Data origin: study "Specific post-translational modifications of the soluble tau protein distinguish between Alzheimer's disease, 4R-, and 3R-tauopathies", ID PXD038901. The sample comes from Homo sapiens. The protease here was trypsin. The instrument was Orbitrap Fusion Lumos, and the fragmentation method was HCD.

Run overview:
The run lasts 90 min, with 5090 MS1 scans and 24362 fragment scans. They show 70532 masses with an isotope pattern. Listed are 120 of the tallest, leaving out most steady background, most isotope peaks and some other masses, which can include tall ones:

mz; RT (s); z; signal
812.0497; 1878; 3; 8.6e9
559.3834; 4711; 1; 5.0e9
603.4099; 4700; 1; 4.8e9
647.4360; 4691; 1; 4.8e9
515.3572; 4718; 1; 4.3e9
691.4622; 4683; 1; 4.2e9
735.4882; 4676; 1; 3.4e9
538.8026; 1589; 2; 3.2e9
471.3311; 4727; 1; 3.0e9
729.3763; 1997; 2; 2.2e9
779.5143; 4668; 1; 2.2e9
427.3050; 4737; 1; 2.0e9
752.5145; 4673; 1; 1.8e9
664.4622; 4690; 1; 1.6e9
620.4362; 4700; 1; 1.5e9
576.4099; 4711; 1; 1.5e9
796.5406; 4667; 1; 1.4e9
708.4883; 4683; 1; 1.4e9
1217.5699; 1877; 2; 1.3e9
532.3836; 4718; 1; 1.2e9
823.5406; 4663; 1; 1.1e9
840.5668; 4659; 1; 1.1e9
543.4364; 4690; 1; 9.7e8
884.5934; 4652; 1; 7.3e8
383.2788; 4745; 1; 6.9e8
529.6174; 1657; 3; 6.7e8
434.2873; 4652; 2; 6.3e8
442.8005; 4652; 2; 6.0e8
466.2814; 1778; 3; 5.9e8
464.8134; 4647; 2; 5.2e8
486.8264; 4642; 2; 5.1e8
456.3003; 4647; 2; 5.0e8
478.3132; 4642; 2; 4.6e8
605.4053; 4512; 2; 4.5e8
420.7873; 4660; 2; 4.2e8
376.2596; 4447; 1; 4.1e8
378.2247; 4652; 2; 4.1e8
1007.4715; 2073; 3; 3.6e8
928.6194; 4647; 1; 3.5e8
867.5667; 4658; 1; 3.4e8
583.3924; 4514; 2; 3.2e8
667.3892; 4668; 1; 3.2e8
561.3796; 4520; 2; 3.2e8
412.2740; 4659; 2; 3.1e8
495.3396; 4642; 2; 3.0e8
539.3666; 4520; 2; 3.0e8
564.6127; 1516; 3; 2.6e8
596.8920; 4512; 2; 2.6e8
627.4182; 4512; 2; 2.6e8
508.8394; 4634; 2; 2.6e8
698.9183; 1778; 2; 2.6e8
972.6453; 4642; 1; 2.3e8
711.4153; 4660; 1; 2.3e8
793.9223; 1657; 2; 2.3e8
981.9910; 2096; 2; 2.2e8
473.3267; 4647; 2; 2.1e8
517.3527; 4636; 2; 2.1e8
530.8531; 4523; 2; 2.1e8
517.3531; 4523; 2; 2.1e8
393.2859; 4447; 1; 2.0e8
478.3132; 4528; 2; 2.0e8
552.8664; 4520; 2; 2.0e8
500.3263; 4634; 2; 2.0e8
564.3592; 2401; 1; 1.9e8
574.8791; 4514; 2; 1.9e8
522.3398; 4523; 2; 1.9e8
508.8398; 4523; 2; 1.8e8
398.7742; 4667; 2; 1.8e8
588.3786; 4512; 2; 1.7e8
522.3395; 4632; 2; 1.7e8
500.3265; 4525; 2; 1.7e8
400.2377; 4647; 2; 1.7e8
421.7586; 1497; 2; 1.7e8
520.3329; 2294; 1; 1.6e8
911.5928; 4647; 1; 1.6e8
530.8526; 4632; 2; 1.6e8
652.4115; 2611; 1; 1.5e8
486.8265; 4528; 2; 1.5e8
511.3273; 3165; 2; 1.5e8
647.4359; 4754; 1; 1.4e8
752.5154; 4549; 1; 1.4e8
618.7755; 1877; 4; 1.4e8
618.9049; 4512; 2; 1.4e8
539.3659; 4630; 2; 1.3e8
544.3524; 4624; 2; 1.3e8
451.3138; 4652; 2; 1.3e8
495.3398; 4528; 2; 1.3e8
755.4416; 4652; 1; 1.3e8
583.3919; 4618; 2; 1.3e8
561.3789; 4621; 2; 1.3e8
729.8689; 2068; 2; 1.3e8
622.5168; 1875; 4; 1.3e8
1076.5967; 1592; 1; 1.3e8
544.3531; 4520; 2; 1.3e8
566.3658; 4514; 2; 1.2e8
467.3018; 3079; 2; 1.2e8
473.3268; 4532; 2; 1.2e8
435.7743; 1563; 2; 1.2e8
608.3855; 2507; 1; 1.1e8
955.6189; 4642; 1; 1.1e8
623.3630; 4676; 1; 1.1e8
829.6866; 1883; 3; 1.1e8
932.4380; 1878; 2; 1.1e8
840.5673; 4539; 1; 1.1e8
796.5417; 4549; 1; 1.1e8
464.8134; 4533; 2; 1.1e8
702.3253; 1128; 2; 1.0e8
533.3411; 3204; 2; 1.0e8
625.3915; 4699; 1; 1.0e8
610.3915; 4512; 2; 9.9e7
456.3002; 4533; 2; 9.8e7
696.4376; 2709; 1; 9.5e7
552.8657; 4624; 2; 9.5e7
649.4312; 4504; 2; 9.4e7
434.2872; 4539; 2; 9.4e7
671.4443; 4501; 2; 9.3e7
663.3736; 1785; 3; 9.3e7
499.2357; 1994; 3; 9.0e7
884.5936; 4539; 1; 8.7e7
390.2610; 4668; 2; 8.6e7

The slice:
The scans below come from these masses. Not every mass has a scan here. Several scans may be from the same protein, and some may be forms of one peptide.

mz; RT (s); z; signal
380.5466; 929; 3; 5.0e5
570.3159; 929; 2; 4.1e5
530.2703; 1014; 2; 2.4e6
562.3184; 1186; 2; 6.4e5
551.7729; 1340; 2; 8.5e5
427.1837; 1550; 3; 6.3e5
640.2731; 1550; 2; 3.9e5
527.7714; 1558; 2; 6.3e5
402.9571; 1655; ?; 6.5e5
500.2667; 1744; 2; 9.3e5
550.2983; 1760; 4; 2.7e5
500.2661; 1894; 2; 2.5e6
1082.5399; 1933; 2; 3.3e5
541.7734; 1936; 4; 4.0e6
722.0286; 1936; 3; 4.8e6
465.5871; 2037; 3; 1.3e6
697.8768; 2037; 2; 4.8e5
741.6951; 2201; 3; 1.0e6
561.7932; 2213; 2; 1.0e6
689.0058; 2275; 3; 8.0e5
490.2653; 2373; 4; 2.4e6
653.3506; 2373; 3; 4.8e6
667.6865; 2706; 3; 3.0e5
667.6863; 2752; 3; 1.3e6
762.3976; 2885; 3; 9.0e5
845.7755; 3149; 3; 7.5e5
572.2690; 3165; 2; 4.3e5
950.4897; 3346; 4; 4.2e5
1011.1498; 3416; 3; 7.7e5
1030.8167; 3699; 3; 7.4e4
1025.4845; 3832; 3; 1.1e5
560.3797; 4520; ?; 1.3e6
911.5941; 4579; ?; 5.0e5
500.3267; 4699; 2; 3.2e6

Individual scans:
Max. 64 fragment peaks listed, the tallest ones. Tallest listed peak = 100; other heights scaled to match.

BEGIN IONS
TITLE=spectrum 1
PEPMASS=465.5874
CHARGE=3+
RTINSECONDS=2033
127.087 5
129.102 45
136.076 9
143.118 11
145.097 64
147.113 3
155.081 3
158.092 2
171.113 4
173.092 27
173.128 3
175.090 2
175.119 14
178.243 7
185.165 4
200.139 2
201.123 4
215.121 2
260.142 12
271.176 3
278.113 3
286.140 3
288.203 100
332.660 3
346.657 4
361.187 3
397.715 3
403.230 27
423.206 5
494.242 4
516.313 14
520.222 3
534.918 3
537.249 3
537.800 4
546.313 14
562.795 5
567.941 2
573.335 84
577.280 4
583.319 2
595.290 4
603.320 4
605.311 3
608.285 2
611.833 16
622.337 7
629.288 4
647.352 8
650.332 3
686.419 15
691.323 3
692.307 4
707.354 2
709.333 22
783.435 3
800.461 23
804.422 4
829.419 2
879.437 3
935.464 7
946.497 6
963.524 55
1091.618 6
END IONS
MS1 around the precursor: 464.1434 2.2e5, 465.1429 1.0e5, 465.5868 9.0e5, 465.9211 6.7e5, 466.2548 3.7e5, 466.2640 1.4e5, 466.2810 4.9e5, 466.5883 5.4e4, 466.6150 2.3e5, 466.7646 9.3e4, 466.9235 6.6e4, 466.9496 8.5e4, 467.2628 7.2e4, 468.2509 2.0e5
Rank 1: TAMKYNLGLDLR
Chance of being right: 99%
From: Glutamate dehydrogenase 1, mitochondrial (GLUD1, P00367) (or a close relative)
Assigned peaks:
136.076: imm. Y
143.118: int LG-CO
145.097: a2
155.081: b2-H2O
158.092: y1-NH3
171.113: int LG
173.092: b2
175.119: y1
260.142: int MK
271.176: y2-NH3
278.113: int YN
286.140: int GLD
288.203: y2
346.657: b6-NH3^2
403.230: y3
423.206: int MKY
494.242: int AMKY
516.313: y4
537.249: int MKYN
537.800: y9-NH3^2
546.313: y9^2
573.335: y5
577.280: b5-H2O
595.290: b5
603.320: y10-NH3^2
611.833: y10^2
647.352: y11^2
686.419: y6
691.323: b6-H2O
692.307: b6-NH3
709.333: b6
783.435: y7-NH3
800.461: y7
879.437: b8
946.497: y8-NH3
963.524: y8
1091.618: y9

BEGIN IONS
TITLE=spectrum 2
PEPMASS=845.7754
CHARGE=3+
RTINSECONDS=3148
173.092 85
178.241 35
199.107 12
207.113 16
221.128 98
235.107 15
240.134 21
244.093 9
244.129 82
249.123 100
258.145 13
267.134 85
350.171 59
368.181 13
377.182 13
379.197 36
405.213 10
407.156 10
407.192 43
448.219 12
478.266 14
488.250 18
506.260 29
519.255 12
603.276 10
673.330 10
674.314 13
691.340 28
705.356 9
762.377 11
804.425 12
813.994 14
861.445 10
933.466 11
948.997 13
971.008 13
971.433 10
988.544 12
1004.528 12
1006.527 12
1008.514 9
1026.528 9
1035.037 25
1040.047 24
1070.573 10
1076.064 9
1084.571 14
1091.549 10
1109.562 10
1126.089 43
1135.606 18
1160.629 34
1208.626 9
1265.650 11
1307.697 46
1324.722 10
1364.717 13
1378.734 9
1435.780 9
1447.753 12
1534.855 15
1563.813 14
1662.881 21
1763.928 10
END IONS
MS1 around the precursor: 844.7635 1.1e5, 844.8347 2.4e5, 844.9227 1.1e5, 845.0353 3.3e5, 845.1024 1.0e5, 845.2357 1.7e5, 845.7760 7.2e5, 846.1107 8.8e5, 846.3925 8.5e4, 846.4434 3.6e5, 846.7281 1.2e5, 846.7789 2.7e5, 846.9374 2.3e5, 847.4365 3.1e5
Rank 1: TAAYVNAIEKVFKVYNEAGVTFT
Chance of being right: 99%
From: Glutamate dehydrogenase 1, mitochondrial (GLUD1, P00367)
Assigned peaks:
173.092: b2
207.113: int AY-CO
235.107: int AY
240.134: int EK-H2O
244.093: int NE
244.129: b3
249.123: y2-H2O
258.145: int EK
267.134: y2
350.171: y3-H2O
368.181: y3
377.182: int YVN
379.197: a4
405.213: int AAYV
407.156: int YNE
407.192: b4
448.219: int AYVN
478.266: a5
488.250: b5-H2O
506.260: b5
603.276: b6-NH3
673.330: b7-H2O
674.314: b7-NH3
691.340: b7
804.425: b8
933.466: b9
971.008: b17^2
1006.527: b18^2
1026.528: b19-NH3^2
1035.037: b19^2
1076.064: b20-NH3^2
1084.571: b20^2
1126.089: b21-H2O^2
1160.629: b11
1208.626: b22^2
1307.697: b12
1435.780: b13
1534.855: b14

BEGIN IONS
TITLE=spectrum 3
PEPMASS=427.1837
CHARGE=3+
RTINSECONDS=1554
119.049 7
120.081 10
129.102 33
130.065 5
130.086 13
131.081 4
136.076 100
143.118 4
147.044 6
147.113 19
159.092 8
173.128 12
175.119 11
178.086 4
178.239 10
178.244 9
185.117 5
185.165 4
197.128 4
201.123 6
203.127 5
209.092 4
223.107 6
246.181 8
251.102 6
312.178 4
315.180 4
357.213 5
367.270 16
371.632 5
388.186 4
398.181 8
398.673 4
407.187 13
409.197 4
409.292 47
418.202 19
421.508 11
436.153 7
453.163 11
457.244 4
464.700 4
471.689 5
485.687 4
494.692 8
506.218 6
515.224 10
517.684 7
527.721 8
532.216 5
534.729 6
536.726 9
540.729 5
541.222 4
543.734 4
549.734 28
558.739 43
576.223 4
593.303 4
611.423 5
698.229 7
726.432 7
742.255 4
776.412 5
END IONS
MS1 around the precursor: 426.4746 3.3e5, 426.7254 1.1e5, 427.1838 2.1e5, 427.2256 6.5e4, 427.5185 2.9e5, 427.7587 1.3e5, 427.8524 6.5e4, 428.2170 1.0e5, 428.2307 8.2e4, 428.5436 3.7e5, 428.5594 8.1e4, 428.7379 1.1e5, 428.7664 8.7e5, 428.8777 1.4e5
Rank 1: YSTDVSVDEVK and a calcium ion in place of two protons (+37.947 Da), position not fixed by the fragments
Chance of being right: 90%
From: Glutamate dehydrogenase 1, mitochondrial (GLUD1, P00367) (or a close relative)
Assigned peaks:
129.102: y1-H2O
130.086: y1-NH3
136.076: imm. Y
147.113: y1
223.107: a2
246.181: y2
251.102: b2
357.213: y3-H2O
398.181: y7-H2O^2
398.673: y7-NH3^2
407.187: y7^2
421.508: prec-NH3^3
464.700: y8^2
506.218: y9-H2O^2
515.224: y9^2
549.734: y10-H2O^2
558.739: y10^2

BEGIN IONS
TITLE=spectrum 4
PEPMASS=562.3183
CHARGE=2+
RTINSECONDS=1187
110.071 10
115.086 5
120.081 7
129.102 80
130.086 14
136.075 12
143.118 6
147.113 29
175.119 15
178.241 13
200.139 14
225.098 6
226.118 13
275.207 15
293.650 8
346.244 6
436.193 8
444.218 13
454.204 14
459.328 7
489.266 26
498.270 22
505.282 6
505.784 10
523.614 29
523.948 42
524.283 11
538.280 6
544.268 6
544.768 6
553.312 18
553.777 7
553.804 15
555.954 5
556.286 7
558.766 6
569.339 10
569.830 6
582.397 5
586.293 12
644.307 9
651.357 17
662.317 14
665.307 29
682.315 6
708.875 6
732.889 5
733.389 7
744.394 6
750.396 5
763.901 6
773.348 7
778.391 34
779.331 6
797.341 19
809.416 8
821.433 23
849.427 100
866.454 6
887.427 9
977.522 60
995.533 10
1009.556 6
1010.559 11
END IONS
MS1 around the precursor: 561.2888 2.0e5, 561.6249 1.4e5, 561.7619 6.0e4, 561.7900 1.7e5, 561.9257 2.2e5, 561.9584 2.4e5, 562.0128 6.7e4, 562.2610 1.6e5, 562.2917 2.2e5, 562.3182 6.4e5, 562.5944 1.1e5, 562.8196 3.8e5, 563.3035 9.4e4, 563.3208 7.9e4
Rank 1: RFTMELAKK
Chance of being right: 99%
From: Glutamate dehydrogenase 1, mitochondrial (GLUD1, P00367) (or a close relative)
Assigned peaks:
120.081: imm. F
129.102: y1-H2O
130.086: y1-NH3
147.113: y1
275.207: y2
346.244: y3
459.328: y4
489.266: b8^2
553.312: prec-H2O^2
553.804: prec-NH3^2
665.307: b5
750.396: a6
778.391: b6
821.433: a7
849.427: b7
977.522: b8

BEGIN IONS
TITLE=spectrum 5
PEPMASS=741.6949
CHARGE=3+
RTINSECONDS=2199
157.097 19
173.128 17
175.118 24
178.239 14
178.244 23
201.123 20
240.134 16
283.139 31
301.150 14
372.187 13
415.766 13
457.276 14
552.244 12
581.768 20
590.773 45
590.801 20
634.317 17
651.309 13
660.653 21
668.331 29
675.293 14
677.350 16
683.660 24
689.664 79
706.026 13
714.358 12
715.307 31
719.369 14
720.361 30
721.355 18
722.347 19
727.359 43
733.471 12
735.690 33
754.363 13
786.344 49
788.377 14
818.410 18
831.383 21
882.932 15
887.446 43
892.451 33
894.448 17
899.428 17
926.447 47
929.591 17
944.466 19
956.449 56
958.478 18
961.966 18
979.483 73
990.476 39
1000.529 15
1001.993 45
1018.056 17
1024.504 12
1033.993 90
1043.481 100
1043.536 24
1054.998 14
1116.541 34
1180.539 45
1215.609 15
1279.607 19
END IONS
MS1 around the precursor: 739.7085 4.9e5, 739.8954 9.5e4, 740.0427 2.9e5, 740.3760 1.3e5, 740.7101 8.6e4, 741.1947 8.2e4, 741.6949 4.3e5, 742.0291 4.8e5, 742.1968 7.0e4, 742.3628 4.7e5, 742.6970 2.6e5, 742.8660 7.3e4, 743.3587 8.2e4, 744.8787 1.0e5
Rank 1: (+43.01)-ISGASEKDIVHSGLAYTM(+15.99)ER
Chance of being right: 85%
From: Glutamate dehydrogenase 1, mitochondrial (GLUD1, P00367)
Assigned peaks:
157.097: b1
175.118: y1
283.139: b3-H2O
301.150: b3
372.187: b4
552.244: y4
581.768: y10-H2O^2
590.773: y10^2
590.801: b11^2
634.317: b12^2
651.309: y5-CH4SO
660.653: y18^3
689.664: y19^3
715.307: y5
719.369: b14^2
720.361: prec-CH4SO^3
722.347: y6-CH4SO
735.690: prec-H2O^3
754.363: y13^2
786.344: y6
818.410: y14^2
831.383: b8
882.932: y15^2
892.451: y8-CH4SO
894.448: y16-CH4SO^2
899.428: y7
926.447: y16^2
944.466: b9
956.449: y8
958.478: y18-CH4SO^2
961.966: y17^2
979.483: y9-CH4SO
990.476: y18^2
1001.993: y19-CH4SO^2
1033.993: y19^2
1043.481: y9
1043.536: b10
1116.541: y10-CH4SO
1180.539: y10
1215.609: y11-CH4SO
1279.607: y11

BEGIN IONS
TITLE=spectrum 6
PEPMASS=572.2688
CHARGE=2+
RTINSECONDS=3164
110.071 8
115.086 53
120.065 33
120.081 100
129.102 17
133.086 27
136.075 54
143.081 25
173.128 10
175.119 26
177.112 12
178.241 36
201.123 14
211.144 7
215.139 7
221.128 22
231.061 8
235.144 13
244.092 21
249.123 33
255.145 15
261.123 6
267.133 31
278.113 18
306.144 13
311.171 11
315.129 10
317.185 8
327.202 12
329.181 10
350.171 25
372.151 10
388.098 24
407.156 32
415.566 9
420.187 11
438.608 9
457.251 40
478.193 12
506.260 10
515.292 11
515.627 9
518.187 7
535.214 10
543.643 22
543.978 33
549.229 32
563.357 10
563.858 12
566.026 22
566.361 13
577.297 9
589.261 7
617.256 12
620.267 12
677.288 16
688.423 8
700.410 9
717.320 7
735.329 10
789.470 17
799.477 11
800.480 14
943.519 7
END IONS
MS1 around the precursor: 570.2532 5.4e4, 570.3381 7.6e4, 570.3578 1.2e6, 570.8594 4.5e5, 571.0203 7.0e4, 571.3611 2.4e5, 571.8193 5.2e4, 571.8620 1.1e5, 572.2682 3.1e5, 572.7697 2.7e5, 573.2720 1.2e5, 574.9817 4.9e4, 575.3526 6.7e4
Rank 1: (+43.01)-VYNEAGVTFT
Chance of being right: 90%
From: Glutamate dehydrogenase 1, mitochondrial (GLUD1, P00367)
Assigned peaks:
115.086: a1
120.065: y1
120.081: imm. F
136.075: imm. Y
143.081: b1
249.123: y2-H2O
267.133: y2
306.144: b2
315.129: int NEA
329.181: int AGVT
350.171: y3-H2O
372.151: int NEAG
407.156: int YNE
420.187: b3
478.193: int YNEA
506.260: y5-H2O
549.229: b4
577.297: y6-H2O
620.267: b5
677.288: b6

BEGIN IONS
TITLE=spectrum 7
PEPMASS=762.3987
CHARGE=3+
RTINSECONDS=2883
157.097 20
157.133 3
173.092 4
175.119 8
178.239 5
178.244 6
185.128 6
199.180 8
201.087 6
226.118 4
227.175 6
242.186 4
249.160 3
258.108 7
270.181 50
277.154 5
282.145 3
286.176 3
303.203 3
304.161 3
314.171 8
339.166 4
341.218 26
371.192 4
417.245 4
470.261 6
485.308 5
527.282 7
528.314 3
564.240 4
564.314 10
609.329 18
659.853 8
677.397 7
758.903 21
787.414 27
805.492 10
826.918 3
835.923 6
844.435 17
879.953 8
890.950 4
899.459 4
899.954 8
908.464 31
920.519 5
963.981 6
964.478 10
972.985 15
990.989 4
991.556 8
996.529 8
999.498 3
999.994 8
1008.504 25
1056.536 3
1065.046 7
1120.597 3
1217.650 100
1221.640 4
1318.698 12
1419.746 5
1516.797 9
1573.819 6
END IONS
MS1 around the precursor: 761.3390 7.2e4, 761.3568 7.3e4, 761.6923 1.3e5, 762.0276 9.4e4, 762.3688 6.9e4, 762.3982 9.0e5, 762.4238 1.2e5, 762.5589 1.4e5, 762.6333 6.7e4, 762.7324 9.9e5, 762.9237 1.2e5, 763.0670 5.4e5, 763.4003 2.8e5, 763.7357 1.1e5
Rank 1: (+43.01)-IIAEGANGPTTPEADKIFLER
Chance of being right: 85%
From: Glutamate dehydrogenase 1, mitochondrial (GLUD1, P00367) (or a close relative)
Assigned peaks:
157.097: b1
157.133: int IA-CO
173.092: int AE-CO
175.119: y1
185.128: int IA
201.087: int AE
242.186: a2
258.108: int AEG
270.181: b2
304.161: y2
314.171: int IAE
341.218: b3
371.192: int IAEG
417.245: y3
470.261: b4
527.282: b5
564.314: y4
609.329: y10^2
659.853: y11^2
677.397: y5
758.903: y13^2
787.414: y14^2
805.492: y6
835.923: y15-NH3^2
844.435: y15^2
879.953: y16^2
899.459: y17-H2O^2
899.954: y17-NH3^2
908.464: y17^2
920.519: y7
963.981: y18-H2O^2
964.478: y18-NH3^2
972.985: y18^2
991.556: y8
999.498: y19-H2O^2
999.994: y19-NH3^2
1008.504: y19^2
1056.536: y20-NH3^2
1065.046: y20^2
1120.597: y9
1217.650: y10
1318.698: y11
1419.746: y12
1516.797: y13
1573.819: y14

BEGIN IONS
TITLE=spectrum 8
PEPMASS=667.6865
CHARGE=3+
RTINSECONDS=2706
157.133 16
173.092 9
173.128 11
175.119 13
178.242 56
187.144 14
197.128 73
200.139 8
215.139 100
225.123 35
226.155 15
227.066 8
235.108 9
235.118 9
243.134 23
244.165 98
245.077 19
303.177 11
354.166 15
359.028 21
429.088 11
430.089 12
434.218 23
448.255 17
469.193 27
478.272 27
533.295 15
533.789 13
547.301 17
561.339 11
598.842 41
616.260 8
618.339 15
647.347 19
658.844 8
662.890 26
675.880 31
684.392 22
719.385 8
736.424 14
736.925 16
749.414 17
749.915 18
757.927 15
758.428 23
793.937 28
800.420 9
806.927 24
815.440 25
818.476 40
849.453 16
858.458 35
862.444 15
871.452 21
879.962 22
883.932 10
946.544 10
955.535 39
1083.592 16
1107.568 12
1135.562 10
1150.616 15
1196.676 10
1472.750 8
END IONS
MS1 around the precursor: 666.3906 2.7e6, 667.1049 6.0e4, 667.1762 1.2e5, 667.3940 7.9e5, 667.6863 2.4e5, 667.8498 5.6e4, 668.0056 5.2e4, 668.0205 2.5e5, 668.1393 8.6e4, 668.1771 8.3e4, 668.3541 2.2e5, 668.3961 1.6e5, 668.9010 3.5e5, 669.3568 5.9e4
Rank 1: ELEDFK(+43.01)LQHGSILGFPK
Chance of being right: 90%
From: Glutamate dehydrogenase 1, mitochondrial (GLUD1, P00367) (or a close relative)
Assigned peaks:
215.139: a2
225.123: b2-H2O
226.155: y2-H2O
227.066: int ED-H2O
243.134: b2
244.165: y2
245.077: int ED
354.166: b3-H2O
448.255: y4
469.193: b4-H2O
478.272: y9^2
533.295: y10-H2O^2
533.789: y10-NH3^2
561.339: y5
598.842: y11^2
616.260: b5-H2O
675.880: y12-NH3^2
684.392: y12^2
749.414: y13-NH3^2
749.915: y13-NH3^2 13C
757.927: y13^2
758.428: y13^2 13C
806.927: y14-NH3^2
815.440: y14^2
818.476: y8
871.452: y15-NH3^2
879.962: y15^2
955.535: y9
1083.592: y10
1196.676: y11

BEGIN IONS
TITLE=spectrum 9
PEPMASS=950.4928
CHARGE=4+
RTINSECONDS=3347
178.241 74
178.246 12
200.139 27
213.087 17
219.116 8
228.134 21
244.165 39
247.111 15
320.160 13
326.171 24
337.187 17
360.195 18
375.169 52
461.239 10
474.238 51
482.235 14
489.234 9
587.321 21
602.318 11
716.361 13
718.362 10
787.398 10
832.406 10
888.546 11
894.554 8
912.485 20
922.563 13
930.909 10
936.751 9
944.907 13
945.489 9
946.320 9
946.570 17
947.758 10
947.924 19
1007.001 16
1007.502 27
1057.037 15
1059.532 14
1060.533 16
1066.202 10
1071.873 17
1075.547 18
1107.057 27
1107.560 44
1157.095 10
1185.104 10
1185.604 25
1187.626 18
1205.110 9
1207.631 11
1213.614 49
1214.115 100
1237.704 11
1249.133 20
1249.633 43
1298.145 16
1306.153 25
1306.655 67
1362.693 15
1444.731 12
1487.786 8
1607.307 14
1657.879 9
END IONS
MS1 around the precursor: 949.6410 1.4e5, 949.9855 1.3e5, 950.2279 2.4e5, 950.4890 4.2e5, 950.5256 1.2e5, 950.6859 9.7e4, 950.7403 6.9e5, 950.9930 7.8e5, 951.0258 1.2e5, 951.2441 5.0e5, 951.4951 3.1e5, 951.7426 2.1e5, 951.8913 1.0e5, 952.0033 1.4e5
Rank 1: NIM(+15.99)VIPDLYLNAGGVTVSYFEWLKNLNHVSYGR
Chance of being right: 99%
From: Glutamate dehydrogenase 1, mitochondrial (GLUD1, P00367)
Assigned peaks:
200.139: a2
228.134: b2
326.171: int IPD
360.195: int IM(+15.99)V
375.169: b3
474.238: b4
482.235: y4
489.234: int PDLY
587.321: b5
602.318: int PDLYL
716.361: int PDLYLN
718.362: y6
832.406: y7
912.485: b8
945.489: y8
1007.001: y16^2
1007.502: y16^2 13C
1059.532: y9
1060.533: y9 13C
1075.547: b9
1107.057: y18^2
1107.560: y18^2 13C
1185.104: y20^2
1185.604: y20^2 13C
1187.626: y10
1205.110: y21-NH3^2
1213.614: y21^2
1214.115: y21^2 13C
1249.133: y22^2
1249.633: y22^2 13C
1306.153: y23^2
1306.655: y23^2 13C
1362.693: y24^2

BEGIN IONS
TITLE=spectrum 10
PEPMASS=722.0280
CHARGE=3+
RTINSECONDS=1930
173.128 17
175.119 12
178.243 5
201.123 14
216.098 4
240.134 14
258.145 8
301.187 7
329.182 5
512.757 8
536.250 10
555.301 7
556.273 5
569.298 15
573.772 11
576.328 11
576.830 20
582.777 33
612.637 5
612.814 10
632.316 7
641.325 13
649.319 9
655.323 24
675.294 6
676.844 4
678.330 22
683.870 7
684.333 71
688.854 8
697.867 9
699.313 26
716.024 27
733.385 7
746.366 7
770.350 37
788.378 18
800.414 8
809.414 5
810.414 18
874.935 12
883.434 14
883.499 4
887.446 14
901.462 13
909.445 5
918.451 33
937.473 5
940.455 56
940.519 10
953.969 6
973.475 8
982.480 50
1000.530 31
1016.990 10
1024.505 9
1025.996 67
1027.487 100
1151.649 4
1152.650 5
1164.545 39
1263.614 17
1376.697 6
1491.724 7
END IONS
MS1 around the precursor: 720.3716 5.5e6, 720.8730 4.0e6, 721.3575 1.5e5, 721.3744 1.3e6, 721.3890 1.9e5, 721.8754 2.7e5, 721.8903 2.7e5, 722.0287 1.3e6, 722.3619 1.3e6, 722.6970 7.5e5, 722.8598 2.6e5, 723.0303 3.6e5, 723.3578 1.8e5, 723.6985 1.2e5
Rank 1: ISGASEKDIVHSGLAYTMER
Chance of being right: 99%
From: Glutamate dehydrogenase 1, mitochondrial (GLUD1, P00367)
Assigned peaks:
173.128: a2
175.119: y1
201.123: b2
216.098: int SGA
240.134: b3-H2O
258.145: b3
301.187: a4
329.182: b4
536.250: y4
569.298: b11^2
573.772: y10-H2O^2
582.777: y10^2
612.814: b12^2
632.316: y11^2
641.325: b13^2
655.323: y18^3
684.333: y19^3
688.854: y12^2
697.867: b14^2
699.313: y5
716.024: prec-H2O^3
733.385: b15^2
746.366: y13^2
770.350: y6
788.378: b8
810.414: y14^2
874.935: y15^2
883.434: y7
901.462: b9
909.445: y16-H2O^2
918.451: y16^2
940.455: y8
953.969: y17^2
973.475: y18-H2O^2
982.480: y18^2
1000.530: b10
1016.990: y19-H2O^2
1025.996: y19^2
1027.487: y9
1164.545: y10
1263.614: y11
1376.697: y12
1491.724: y13

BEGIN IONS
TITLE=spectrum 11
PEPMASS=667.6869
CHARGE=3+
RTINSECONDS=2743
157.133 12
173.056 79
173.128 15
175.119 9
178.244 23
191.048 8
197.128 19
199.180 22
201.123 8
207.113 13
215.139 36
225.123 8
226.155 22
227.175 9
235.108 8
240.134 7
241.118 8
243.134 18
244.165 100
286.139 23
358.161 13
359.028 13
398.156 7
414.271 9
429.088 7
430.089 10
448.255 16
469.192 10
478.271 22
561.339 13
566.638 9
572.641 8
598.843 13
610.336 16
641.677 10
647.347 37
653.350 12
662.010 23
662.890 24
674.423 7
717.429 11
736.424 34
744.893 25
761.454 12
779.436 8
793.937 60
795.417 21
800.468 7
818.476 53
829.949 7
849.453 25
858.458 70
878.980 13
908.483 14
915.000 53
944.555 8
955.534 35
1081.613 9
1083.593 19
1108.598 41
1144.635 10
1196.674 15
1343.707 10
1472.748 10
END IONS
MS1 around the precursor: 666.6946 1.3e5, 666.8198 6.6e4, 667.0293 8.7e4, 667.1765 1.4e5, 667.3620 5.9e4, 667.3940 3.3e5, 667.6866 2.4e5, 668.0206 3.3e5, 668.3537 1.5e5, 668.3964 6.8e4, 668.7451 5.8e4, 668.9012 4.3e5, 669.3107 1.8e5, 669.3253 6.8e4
The same precursor as scan 8. A modification may sit on another residue here, which would move the fragments between the two sites. Recurring here: scan 8's y4, y5, y8, y9, y9^2, y10, y11 and y11^2.
Rank 1: (+43.01)-ELEDFKLQHGSILGFPK
Chance of being right: 90%
From: Glutamate dehydrogenase 1, mitochondrial (GLUD1, P00367) (or a close relative)
Assigned peaks:
173.056: b1
173.128: int SI-CO
199.180: int IL-CO
201.123: int SI
215.139: int LE-CO
225.123: int LE-H2O
226.155: y2-H2O
227.175: int IL
243.134: int LE
244.165: y2
286.139: b2
358.161: int LED
448.255: y4
478.271: y9^2
561.339: y5
572.641: y15^3
598.843: y11^2
610.336: y16^3
662.010: prec-NH3^3
662.890: y12^2
674.423: y6
736.424: y13^2
761.454: y7
793.937: y14^2
800.468: y8-H2O
818.476: y8
849.453: y15-H2O^2
858.458: y15^2
915.000: y16^2
955.534: y9
1083.593: y10
1196.674: y11

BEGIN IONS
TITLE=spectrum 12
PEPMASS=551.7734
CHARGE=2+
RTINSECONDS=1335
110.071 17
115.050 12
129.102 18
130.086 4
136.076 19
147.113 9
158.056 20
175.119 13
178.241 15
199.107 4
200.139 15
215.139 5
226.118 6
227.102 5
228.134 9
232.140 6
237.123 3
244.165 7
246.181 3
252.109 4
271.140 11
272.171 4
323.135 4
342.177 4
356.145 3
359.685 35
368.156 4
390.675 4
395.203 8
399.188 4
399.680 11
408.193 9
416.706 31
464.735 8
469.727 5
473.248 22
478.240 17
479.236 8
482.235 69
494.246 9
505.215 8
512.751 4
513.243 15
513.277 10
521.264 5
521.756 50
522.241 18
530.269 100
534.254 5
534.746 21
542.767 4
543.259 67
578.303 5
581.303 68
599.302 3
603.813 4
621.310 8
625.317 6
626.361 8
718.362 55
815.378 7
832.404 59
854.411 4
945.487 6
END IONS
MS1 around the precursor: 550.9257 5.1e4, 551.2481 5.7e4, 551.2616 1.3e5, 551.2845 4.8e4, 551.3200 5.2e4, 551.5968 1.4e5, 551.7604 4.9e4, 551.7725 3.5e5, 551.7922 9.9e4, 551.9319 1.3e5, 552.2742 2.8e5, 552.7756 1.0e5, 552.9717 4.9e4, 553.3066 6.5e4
Against scan 9, the neutral mass is about 2696.41 Da lighter. Recurring here: that scan's y4, y6, y7 and y8.
Rank 1: (+43.01)-NLNHVSYGR
Chance of being right: 80%
From: Glutamate dehydrogenase 1, mitochondrial (GLUD1, P00367) (or a close relative), if the peptide is right
Assigned peaks:
110.071: imm. H
136.076: imm. Y
158.056: b1
175.119: y1
200.139: int LN-CO
228.134: int LN
232.140: y2
252.109: int NH
271.140: b2
359.685: y6^2
368.156: b3-NH3
395.203: y3
408.193: y7-NH3^2
416.706: y7^2
464.735: y8-NH3^2
473.248: y8^2
482.235: y4
494.246: a4
505.215: b4-NH3
522.241: b4
542.767: prec-H2O^2
543.259: prec-NH3^2
581.303: y5
621.310: b5
718.362: y6
815.378: y7-NH3
832.404: y7
945.487: y8

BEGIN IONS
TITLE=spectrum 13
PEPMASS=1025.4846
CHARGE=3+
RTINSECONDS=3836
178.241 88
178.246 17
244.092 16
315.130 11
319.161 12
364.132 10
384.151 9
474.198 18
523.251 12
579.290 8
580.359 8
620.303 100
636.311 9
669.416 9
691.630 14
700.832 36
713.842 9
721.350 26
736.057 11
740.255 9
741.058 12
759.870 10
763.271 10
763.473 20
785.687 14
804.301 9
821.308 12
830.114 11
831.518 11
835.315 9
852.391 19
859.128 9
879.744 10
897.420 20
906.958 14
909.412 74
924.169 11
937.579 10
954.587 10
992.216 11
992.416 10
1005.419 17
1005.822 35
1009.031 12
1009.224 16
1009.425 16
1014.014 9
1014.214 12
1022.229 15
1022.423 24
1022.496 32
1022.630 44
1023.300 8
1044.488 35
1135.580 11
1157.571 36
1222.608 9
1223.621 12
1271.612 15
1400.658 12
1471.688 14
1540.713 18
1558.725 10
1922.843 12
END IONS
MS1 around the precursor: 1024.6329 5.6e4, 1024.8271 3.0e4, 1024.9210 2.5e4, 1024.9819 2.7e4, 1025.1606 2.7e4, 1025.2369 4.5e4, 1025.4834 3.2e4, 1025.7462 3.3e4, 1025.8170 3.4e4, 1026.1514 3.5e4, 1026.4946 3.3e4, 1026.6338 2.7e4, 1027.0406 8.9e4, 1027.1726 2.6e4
Rank 1: none found

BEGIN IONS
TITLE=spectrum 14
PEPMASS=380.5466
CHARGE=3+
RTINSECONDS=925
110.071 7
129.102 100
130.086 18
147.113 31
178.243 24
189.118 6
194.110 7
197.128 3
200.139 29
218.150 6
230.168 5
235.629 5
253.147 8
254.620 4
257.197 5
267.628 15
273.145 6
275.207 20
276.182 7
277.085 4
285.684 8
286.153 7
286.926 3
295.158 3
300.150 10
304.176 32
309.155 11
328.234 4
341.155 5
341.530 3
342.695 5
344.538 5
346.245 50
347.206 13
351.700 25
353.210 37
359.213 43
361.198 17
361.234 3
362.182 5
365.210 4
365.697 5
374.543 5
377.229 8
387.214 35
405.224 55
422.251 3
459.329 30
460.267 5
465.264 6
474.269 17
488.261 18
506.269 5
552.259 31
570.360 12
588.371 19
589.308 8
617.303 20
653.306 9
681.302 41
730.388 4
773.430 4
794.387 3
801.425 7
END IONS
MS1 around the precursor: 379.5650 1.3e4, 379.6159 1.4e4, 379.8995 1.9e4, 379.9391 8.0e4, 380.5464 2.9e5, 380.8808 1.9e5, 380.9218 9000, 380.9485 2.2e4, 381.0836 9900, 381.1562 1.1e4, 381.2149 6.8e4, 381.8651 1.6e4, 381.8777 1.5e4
Relative to scan 4, this peptide measures about 16.00 Da heavier. Shared peaks include scan 4's y1, y2, y3 and y4. Moved by the same mass: scan 4's b5 to 681.302, b6 to 794.387.
Rank 1: RFTM(+15.99)ELAKK
Chance of being right: 99%
From: Glutamate dehydrogenase 1, mitochondrial (GLUD1, P00367) (or a close relative)
Assigned peaks:
129.102: y1-H2O
130.086: y1-NH3
147.113: y1
194.110: b3-H2O^2
200.139: int AK
230.168: y4^2
257.197: y2-H2O
267.628: b4-H2O^2
275.207: y2
276.182: a2
277.085: int M(+15.99)E
285.684: y5-H2O^2
304.176: b2
328.234: y3-H2O
341.155: b5^2
346.245: y3
359.213: prec-CH4SO^3
374.543: prec-H2O^3
377.229: a3
387.214: b3-H2O
405.224: b3
459.329: y4
488.261: b8-H2O^2
552.259: b4
570.360: y5-H2O
588.371: y5
617.303: b5-CH4SO
653.306: a5
681.302: b5
730.388: b6-CH4SO
794.387: b6
801.425: b7-CH4SO

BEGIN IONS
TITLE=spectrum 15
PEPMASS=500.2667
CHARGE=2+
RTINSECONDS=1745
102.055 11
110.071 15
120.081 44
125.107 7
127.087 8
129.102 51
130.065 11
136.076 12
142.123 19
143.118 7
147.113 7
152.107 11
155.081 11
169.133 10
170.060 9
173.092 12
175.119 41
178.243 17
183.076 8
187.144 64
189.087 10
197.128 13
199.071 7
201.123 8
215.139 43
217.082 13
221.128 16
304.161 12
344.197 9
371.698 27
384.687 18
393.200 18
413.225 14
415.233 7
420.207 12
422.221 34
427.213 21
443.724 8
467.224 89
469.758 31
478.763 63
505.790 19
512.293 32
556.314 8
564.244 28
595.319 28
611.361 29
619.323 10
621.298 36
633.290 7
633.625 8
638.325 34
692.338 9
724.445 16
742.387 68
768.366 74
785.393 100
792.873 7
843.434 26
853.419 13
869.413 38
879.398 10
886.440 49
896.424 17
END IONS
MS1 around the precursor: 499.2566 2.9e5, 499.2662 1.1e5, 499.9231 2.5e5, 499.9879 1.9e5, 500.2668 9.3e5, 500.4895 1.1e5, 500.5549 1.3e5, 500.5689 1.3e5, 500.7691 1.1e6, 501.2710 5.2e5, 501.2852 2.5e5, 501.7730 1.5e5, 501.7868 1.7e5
Rank 1: LTFK(+43.01)YER
Chance of being right: 90%
From: Glutamate dehydrogenase 1, mitochondrial (GLUD1, P00367) (or a close relative)
Assigned peaks:
102.055: imm. E
120.081: imm. F
136.076: imm. Y
175.119: y1
187.144: a2
197.128: b2-H2O
215.139: b2
304.161: y2
344.197: b3-H2O
384.687: y5-NH3^2
393.200: y5^2
443.724: y6^2
467.224: y3
621.298: y4-NH3
638.325: y4
768.366: y5-NH3
785.393: y5
869.413: y6-NH3
886.440: y6

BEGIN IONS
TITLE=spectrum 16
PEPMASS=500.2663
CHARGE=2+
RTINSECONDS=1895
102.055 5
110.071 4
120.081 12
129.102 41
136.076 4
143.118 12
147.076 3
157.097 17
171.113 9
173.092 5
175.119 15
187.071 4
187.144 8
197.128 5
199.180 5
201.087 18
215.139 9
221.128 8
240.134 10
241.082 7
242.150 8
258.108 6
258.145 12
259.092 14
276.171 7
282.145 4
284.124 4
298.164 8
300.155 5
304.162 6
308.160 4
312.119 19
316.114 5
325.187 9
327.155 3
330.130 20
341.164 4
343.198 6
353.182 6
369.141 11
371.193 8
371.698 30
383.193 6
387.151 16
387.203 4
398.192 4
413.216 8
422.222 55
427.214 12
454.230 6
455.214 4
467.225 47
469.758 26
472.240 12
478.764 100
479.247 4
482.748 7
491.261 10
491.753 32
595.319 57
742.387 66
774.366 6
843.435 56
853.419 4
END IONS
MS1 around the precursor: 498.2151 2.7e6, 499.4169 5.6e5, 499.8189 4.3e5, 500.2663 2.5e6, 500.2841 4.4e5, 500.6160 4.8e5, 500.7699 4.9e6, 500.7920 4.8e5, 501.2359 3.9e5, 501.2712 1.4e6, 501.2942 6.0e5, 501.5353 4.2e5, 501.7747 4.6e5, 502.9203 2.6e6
Same precursor as scan 15, but 2 min later. A modification may sit on another residue here, which would move the fragments between the two sites. Shared peaks include that scan's y1, y2 and y3.
Rank 1: (+43.01)-LTFKYER
Chance of being right: 85%
From: Glutamate dehydrogenase 1, mitochondrial (GLUD1, P00367) (or a close relative)
Assigned peaks:
102.055: imm. E
120.081: imm. F
129.102: a1
136.076: imm. Y
157.097: b1
175.119: y1
240.134: b2-H2O
258.145: b2
276.171: int FK
298.164: y4^2
304.162: y2
371.698: y5^2
387.203: b3-H2O
422.222: y6^2
467.225: y3
491.261: prec-H2O^2
491.753: prec-NH3^2
595.319: y4
742.387: y5
843.435: y6

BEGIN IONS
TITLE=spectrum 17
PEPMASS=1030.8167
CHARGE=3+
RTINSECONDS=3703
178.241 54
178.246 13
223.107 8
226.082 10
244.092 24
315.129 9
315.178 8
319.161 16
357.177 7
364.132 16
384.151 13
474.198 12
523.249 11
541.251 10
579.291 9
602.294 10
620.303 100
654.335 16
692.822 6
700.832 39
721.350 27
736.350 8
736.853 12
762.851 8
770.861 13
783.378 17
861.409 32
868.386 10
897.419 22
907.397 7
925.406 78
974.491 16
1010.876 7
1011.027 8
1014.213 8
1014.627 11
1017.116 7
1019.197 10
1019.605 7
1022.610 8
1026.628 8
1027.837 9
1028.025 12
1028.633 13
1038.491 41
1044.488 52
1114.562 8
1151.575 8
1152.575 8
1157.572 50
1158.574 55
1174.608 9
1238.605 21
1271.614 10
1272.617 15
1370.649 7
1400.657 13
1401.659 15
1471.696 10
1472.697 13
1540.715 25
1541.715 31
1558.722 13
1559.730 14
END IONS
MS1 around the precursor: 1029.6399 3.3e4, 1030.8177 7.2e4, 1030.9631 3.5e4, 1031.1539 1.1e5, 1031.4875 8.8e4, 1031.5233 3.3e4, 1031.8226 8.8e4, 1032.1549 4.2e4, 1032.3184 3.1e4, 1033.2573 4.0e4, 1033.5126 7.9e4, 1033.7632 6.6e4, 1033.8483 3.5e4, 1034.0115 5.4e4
Rank 1: (+43.01)-GVFHGIENFINEASYMSILGM(+15.99)TPGFGDK
Chance of being right: 35%
From: Glutamate dehydrogenase 1, mitochondrial (GLUD1, P00367), if the peptide is right
Assigned peaks:
226.082: int EN-H2O
244.092: int EN
315.129: int NEA
319.161: y3
357.177: int IEN
474.198: int PGFGD
523.249: y5
541.251: b5
579.291: b10^2
602.294: y6-H2O
620.303: y6
654.335: b6
700.832: b12^2
721.350: y7
736.350: b13^2
736.853: b13^2 13C
770.861: b14-H2O^2
783.378: b7
861.409: y9-CH4SO
868.386: y8
897.419: b8
907.397: y9-H2O
925.406: y9
974.491: y10-CH4SO
1038.491: y10
1044.488: b9
1151.575: y11
1152.575: y11 13C
1157.572: b10
1158.574: b10 13C
1174.608: y12-CH4SO
1238.605: y12
1271.614: b11
1272.617: b11 13C
1400.657: b12
1401.659: b12 13C
1471.696: b13
1472.697: b13 13C
1540.715: b14-H2O
1541.715: b14-H2O 13C
1558.722: b14
1559.730: b14 13C

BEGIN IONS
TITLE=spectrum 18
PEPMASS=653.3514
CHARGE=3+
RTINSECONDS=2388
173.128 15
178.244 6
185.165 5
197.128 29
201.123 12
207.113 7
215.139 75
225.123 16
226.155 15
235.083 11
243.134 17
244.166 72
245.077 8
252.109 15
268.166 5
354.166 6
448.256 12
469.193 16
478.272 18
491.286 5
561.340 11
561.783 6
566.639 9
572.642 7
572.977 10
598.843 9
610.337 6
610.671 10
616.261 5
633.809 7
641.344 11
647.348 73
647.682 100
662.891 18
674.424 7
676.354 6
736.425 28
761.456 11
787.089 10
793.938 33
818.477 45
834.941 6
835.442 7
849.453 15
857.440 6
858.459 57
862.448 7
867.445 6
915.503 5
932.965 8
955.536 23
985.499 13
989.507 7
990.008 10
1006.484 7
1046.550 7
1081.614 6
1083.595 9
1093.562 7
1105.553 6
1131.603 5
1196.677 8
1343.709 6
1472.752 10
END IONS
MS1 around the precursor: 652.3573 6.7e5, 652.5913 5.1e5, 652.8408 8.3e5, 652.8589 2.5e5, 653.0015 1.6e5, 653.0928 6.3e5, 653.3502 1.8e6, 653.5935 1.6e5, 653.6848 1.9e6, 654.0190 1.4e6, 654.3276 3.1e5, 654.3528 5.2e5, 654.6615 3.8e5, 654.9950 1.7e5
Against scan 8, this peptide measures about 43.01 Da lighter. Shared peaks include scan 8's y4, y5, y8, y9, y9^2, y10, y11 and y11^2. Moved by the same mass, divided by the ion's charge: that scan's y12^2 to 662.891, y13^2 to 736.425, y14^2 to 793.938, y15^2 to 858.459.
Rank 1: ELEDFKLQHGSILGFPK
Chance of being right: 99%
From: Glutamate dehydrogenase 1, mitochondrial (GLUD1, P00367) (or a close relative)
Assigned peaks:
173.128: int SI-CO
201.123: int SI
215.139: a2
225.123: b2-H2O
226.155: y2-H2O
243.134: b2
244.166: y2
245.077: int ED
354.166: b3-H2O
448.256: y4
469.193: b4-H2O
478.272: y9^2
561.340: y5
561.783: b9-H2O^2
572.642: y15^3
572.977: y15^3 13C
598.843: y11^2
610.337: y16^3
610.671: y16^3 13C
616.261: b5-H2O
633.809: b11-H2O^2
647.348: prec-H2O^3
647.682: prec-NH3^3
662.891: y12^2
674.424: y6
736.425: y13^2
761.456: y7
793.938: y14^2
818.477: y8
849.453: y15-H2O^2
857.440: b7-H2O
858.459: y15^2
955.536: y9
985.499: b8-H2O
1083.595: y10
1196.677: y11

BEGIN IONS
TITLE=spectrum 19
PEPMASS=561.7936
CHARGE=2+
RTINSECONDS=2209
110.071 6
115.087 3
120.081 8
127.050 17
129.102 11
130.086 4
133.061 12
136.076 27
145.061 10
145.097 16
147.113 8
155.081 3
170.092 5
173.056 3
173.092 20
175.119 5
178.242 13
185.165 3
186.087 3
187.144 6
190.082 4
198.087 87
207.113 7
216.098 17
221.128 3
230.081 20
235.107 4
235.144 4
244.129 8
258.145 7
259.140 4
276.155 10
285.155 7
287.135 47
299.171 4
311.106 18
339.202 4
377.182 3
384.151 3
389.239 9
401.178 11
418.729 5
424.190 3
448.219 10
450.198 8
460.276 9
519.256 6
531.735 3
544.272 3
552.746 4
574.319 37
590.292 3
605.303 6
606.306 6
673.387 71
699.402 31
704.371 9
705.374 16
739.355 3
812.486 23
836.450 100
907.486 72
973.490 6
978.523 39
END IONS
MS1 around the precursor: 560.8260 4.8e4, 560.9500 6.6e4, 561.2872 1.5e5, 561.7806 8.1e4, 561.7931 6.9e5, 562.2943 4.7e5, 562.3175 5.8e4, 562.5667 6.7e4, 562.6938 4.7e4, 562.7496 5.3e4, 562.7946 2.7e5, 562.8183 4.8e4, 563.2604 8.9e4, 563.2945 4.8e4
Rank 1: (+43.01)-TAAYVNAIEK
Chance of being right: 90%
From: Glutamate dehydrogenase 1, mitochondrial (GLUD1, P00367) (or a close relative)
Assigned peaks:
129.102: y1-H2O
130.086: y1-NH3
136.076: imm. Y
145.061: b1
147.113: y1
186.087: int NA
198.087: b2-H2O
207.113: int AY-CO
216.098: b2
235.107: int AY
258.145: y2-H2O
259.140: a3
276.155: y2
285.155: int VNA
287.135: b3
299.171: int NAI
377.182: int YVN
389.239: y3
418.729: y7^2
448.219: int AYVN
450.198: b4
460.276: y4
574.319: y5
673.387: y6
836.450: y7
907.486: y8
978.523: y9

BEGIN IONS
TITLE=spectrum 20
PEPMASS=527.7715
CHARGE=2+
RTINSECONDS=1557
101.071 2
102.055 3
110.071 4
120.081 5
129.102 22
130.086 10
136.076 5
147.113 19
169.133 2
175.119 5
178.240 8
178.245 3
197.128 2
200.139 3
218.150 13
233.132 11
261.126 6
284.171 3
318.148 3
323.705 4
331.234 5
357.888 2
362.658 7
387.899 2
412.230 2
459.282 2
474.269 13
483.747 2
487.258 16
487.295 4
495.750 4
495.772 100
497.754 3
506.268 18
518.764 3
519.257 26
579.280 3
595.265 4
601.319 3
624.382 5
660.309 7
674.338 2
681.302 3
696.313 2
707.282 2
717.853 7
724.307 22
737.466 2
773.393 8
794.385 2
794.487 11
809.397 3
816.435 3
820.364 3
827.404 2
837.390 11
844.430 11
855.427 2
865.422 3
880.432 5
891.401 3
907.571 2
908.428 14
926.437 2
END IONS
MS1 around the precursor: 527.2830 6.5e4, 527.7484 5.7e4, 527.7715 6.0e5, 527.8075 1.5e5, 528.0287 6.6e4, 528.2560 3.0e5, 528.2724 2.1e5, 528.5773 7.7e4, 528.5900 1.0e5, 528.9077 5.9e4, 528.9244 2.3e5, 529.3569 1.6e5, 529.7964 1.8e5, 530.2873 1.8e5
Rank 1: (+43.01)-RFTM(+15.99)ELAK
Chance of being right: 85%
From: Glutamate dehydrogenase 1, mitochondrial (GLUD1, P00367) (or a close relative)
Assigned peaks:
102.055: imm. E
120.081: imm. F
129.102: y1-H2O
130.086: y1-NH3
147.113: y1
200.139: y2-H2O
218.150: y2
331.234: y3
362.658: b5^2
495.772: prec-CH4SO^2
518.764: prec-H2O^2
519.257: prec-NH3^2
595.265: b4
660.309: b5-CH4SO
696.313: a5
707.282: b5-NH3
724.307: b5
773.393: b6-CH4SO
809.397: a6
820.364: b6-NH3
837.390: b6
844.430: b7-CH4SO
855.427: y7
880.432: a7
891.401: b7-NH3
908.428: b7

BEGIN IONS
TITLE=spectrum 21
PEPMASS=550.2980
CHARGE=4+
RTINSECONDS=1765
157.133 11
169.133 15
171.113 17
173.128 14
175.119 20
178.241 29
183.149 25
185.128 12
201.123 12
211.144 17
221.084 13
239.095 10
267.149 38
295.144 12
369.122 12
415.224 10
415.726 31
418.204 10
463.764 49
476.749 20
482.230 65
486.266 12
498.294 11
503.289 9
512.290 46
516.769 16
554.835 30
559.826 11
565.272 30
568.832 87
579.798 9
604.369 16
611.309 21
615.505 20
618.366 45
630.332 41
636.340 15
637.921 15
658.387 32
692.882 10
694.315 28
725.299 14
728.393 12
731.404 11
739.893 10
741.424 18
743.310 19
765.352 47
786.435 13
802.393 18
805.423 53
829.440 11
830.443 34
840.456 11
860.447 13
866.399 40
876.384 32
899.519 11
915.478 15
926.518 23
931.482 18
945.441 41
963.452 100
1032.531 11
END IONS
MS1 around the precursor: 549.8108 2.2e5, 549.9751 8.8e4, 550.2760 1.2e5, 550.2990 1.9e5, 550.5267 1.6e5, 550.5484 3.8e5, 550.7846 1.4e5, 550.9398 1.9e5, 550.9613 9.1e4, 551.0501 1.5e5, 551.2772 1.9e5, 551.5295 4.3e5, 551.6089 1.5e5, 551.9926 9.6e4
Rank 1: KFGKHGGTIPIVPTAEFQDR
Chance of being right: 99%
From: Glutamate dehydrogenase 1, mitochondrial (GLUD1, P00367)
Assigned peaks:
175.119: y1
183.149: int IP-CO
211.144: int IP
418.204: y3
463.764: b9^2
482.230: y8^2
503.289: b10-H2O^2
512.290: b10^2
559.826: b11-H2O^2
565.272: y4
568.832: b11^2
579.798: y10-NH3^2
618.366: b12^2
694.315: y5
765.352: y6
860.447: y16-H2O^2
866.399: y7
926.518: b9
945.441: y8-H2O
963.452: y8

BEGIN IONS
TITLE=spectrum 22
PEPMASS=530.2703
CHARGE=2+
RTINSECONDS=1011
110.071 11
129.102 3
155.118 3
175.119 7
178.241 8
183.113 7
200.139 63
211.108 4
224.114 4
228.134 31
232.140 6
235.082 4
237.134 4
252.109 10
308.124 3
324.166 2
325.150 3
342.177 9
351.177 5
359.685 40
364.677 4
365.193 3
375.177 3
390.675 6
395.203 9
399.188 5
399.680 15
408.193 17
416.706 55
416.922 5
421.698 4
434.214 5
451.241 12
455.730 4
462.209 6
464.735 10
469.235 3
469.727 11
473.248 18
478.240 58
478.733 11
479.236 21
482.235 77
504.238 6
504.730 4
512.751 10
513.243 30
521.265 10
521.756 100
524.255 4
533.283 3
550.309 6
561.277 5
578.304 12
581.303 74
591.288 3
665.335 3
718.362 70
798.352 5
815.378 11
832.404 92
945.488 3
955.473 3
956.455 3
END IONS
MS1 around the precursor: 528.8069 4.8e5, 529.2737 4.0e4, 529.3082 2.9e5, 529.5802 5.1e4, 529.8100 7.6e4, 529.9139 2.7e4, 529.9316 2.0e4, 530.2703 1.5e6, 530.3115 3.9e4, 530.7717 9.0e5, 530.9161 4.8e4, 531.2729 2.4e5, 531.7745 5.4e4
Against scan 9, the neutral mass is about 2739.42 Da lighter. Shared peaks include scan 9's b2, y4, y6, y7 and y8.
Rank 1: NLNHVSYGR
Chance of being right: 99%
From: Glutamate dehydrogenase 1, mitochondrial (GLUD1, P00367) (or a close relative)
Assigned peaks:
110.071: imm. H
175.119: y1
200.139: a2
211.108: b2-NH3
224.114: int NH-CO
228.134: b2
232.140: y2
237.134: int HV
252.109: int NH
308.124: int SYG
324.166: b3-H2O
325.150: b3-NH3
342.177: b3
351.177: int NHV
359.685: y6^2
365.193: int LNH
395.203: y3
408.193: y7-NH3^2
416.706: y7^2
451.241: a4
462.209: b4-NH3
464.735: y8-NH3^2
473.248: y8^2
479.236: b4
482.235: y4
521.265: prec-H2O^2
521.756: prec-NH3^2
550.309: a5
561.277: b5-NH3
578.304: b5
581.303: y5
665.335: b6
718.362: y6
815.378: y7-NH3
832.404: y7
945.488: y8

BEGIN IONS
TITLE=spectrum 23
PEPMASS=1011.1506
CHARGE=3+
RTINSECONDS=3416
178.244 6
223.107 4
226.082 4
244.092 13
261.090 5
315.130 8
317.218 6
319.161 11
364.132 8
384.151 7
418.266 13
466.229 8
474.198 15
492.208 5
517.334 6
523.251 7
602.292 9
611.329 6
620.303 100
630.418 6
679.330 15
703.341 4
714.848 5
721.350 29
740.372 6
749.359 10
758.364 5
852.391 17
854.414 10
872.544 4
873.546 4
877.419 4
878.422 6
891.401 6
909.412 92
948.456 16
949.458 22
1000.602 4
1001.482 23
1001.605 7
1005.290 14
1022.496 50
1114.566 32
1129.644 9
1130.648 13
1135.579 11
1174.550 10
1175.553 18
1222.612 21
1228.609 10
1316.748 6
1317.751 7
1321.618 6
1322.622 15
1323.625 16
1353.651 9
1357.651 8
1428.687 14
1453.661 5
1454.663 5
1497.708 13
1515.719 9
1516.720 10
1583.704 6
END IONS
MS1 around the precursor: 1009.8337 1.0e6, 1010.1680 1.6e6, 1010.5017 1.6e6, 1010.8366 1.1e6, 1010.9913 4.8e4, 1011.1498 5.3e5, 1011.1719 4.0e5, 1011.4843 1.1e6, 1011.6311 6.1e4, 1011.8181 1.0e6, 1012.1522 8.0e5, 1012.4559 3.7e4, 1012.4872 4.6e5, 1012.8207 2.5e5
Rank 1: GVFHGIENFINEASYMSILGMTPGFGDK
Chance of being right: 99%
From: Glutamate dehydrogenase 1, mitochondrial (GLUD1, P00367)
Assigned peaks:
226.082: int EN-H2O
244.092: int EN
315.130: int NEA
319.161: y3
466.229: y4
474.198: int PGFGD
523.251: y5
602.292: y6-H2O
611.329: b6
620.303: y6
679.330: b12^2
703.341: y7-H2O
714.848: b13^2
721.350: y7
740.372: b7
749.359: b14-H2O^2
758.364: b14^2
852.391: y8
854.414: b8
891.401: y9-H2O
909.412: y9
1001.482: b9
1022.496: y10
1114.566: b10
1135.579: y11
1222.612: y12
1228.609: b11
1353.651: y13
1357.651: b12
1428.687: b13
1497.708: b14-H2O
1515.719: b14
1516.720: y14

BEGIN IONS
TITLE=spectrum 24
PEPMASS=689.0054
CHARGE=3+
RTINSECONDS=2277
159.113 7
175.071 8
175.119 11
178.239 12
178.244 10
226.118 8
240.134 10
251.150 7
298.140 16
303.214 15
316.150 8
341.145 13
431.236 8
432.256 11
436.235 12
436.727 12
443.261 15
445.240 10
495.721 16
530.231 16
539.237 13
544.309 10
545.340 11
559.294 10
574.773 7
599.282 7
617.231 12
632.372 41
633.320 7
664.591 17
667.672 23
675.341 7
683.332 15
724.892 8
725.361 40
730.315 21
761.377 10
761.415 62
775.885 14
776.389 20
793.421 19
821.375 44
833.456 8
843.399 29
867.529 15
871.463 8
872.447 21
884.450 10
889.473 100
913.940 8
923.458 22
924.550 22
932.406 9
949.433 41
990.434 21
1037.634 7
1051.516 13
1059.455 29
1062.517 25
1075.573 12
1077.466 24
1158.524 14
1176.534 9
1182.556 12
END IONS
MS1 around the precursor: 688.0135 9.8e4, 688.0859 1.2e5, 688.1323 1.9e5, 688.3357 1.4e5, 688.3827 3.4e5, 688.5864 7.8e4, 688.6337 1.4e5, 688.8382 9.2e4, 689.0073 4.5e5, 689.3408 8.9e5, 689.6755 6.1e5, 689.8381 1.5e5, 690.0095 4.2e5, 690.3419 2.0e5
Rank 1: DSNYHLLM(+15.99)SVQESLERK
Chance of being right: 99%
From: Glutamate dehydrogenase 1, mitochondrial (GLUD1, P00367)
Assigned peaks:
175.071: a2
251.150: int HL
303.214: y2
432.256: y3
436.235: y7-H2O^2
436.727: y7-NH3^2
445.240: y7^2
495.721: b8^2
530.231: b9-H2O^2
539.237: b9^2
545.340: y4
617.231: b5
632.372: y5
667.672: prec-CH4SO^3
683.332: prec-NH3^3
724.892: y12^2
730.315: b6
761.415: y6
793.421: y13^2
843.399: b7
871.463: y7-H2O
872.447: y7-NH3
889.473: y7
923.458: y15-NH3^2
990.434: b8
1059.455: b9-H2O
1075.573: y9
1077.466: b9
1158.524: b10-H2O
1176.534: b10

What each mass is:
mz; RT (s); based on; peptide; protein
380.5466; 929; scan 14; RFTM(+15.99)ELAKK; GLUD1 (or a close relative)
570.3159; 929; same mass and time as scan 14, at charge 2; RFTM(+15.99)ELAKK; GLUD1 (or a close relative)
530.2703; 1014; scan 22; NLNHVSYGR; GLUD1 (or a close relative)
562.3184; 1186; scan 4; RFTMELAKK; GLUD1 (or a close relative)
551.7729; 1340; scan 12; (+43.01)-NLNHVSYGR (uncertain); GLUD1 (or a close relative), if the peptide is right
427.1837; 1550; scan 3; YSTDVSVDEVK with a calcium ion in place of two protons (+37.947 Da) (unlocalised); GLUD1 (or a close relative)
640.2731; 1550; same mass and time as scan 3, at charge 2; YSTDVSVDEVK plus a calcium ion in place of two protons (+37.947 Da), site not determined; GLUD1 (or a close relative)
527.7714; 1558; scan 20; (+43.01)-RFTM(+15.99)ELAK; GLUD1 (or a close relative)
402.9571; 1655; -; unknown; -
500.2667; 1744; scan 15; LTFK(+43.01)YER; GLUD1 (or a close relative)
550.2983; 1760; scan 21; KFGKHGGTIPIVPTAEFQDR; GLUD1
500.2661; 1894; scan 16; (+43.01)-LTFKYER; GLUD1 (or a close relative)
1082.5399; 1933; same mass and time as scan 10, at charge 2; ISGASEKDIVHSGLAYTMER; GLUD1
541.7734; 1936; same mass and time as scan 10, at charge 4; ISGASEKDIVHSGLAYTMER; GLUD1
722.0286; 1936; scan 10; ISGASEKDIVHSGLAYTMER; GLUD1
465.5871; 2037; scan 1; TAMKYNLGLDLR; GLUD1 (or a close relative)
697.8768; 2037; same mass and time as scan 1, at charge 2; TAMKYNLGLDLR; GLUD1 (or a close relative)
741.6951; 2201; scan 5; (+43.01)-ISGASEKDIVHSGLAYTM(+15.99)ER; GLUD1
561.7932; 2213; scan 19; (+43.01)-TAAYVNAIEK; GLUD1 (or a close relative)
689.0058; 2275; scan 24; DSNYHLLM(+15.99)SVQESLERK; GLUD1
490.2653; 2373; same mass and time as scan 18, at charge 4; ELEDFKLQHGSILGFPK; GLUD1 (or a close relative)
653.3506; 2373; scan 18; ELEDFKLQHGSILGFPK; GLUD1 (or a close relative)
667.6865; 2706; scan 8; ELEDFK(+43.01)LQHGSILGFPK; GLUD1 (or a close relative)
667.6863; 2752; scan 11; (+43.01)-ELEDFKLQHGSILGFPK; GLUD1 (or a close relative)
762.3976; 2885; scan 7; (+43.01)-IIAEGANGPTTPEADKIFLER; GLUD1 (or a close relative)
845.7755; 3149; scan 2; TAAYVNAIEKVFKVYNEAGVTFT; GLUD1
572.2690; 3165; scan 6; (+43.01)-VYNEAGVTFT; GLUD1
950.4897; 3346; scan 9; NIM(+15.99)VIPDLYLNAGGVTVSYFEWLKNLNHVSYGR; GLUD1
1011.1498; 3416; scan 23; GVFHGIENFINEASYMSILGMTPGFGDK; GLUD1
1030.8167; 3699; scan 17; (+43.01)-GVFHGIENFINEASYMSILGM(+15.99)TPGFGDK (only a guess); GLUD1, if the peptide is right
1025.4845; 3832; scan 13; unknown; -
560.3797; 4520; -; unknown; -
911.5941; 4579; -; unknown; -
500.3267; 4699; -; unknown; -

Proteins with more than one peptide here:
- Scans 1, 2, 3, 4, 5, 6, 7, 8, 9, 10, 11, 14, 15, 16, 18, 19, 20, 21, 22, 23 and 24: 16 peptides of Glutamate dehydrogenase 1, mitochondrial (GLUD1, P00367). These scans cover residues 152-162, 204-212, 275-302, 347-363, 400-516 and 524-558 of its 558 residues. 9 of the peptides could also come from a close relative. Scans 12 and 17 may belong here too.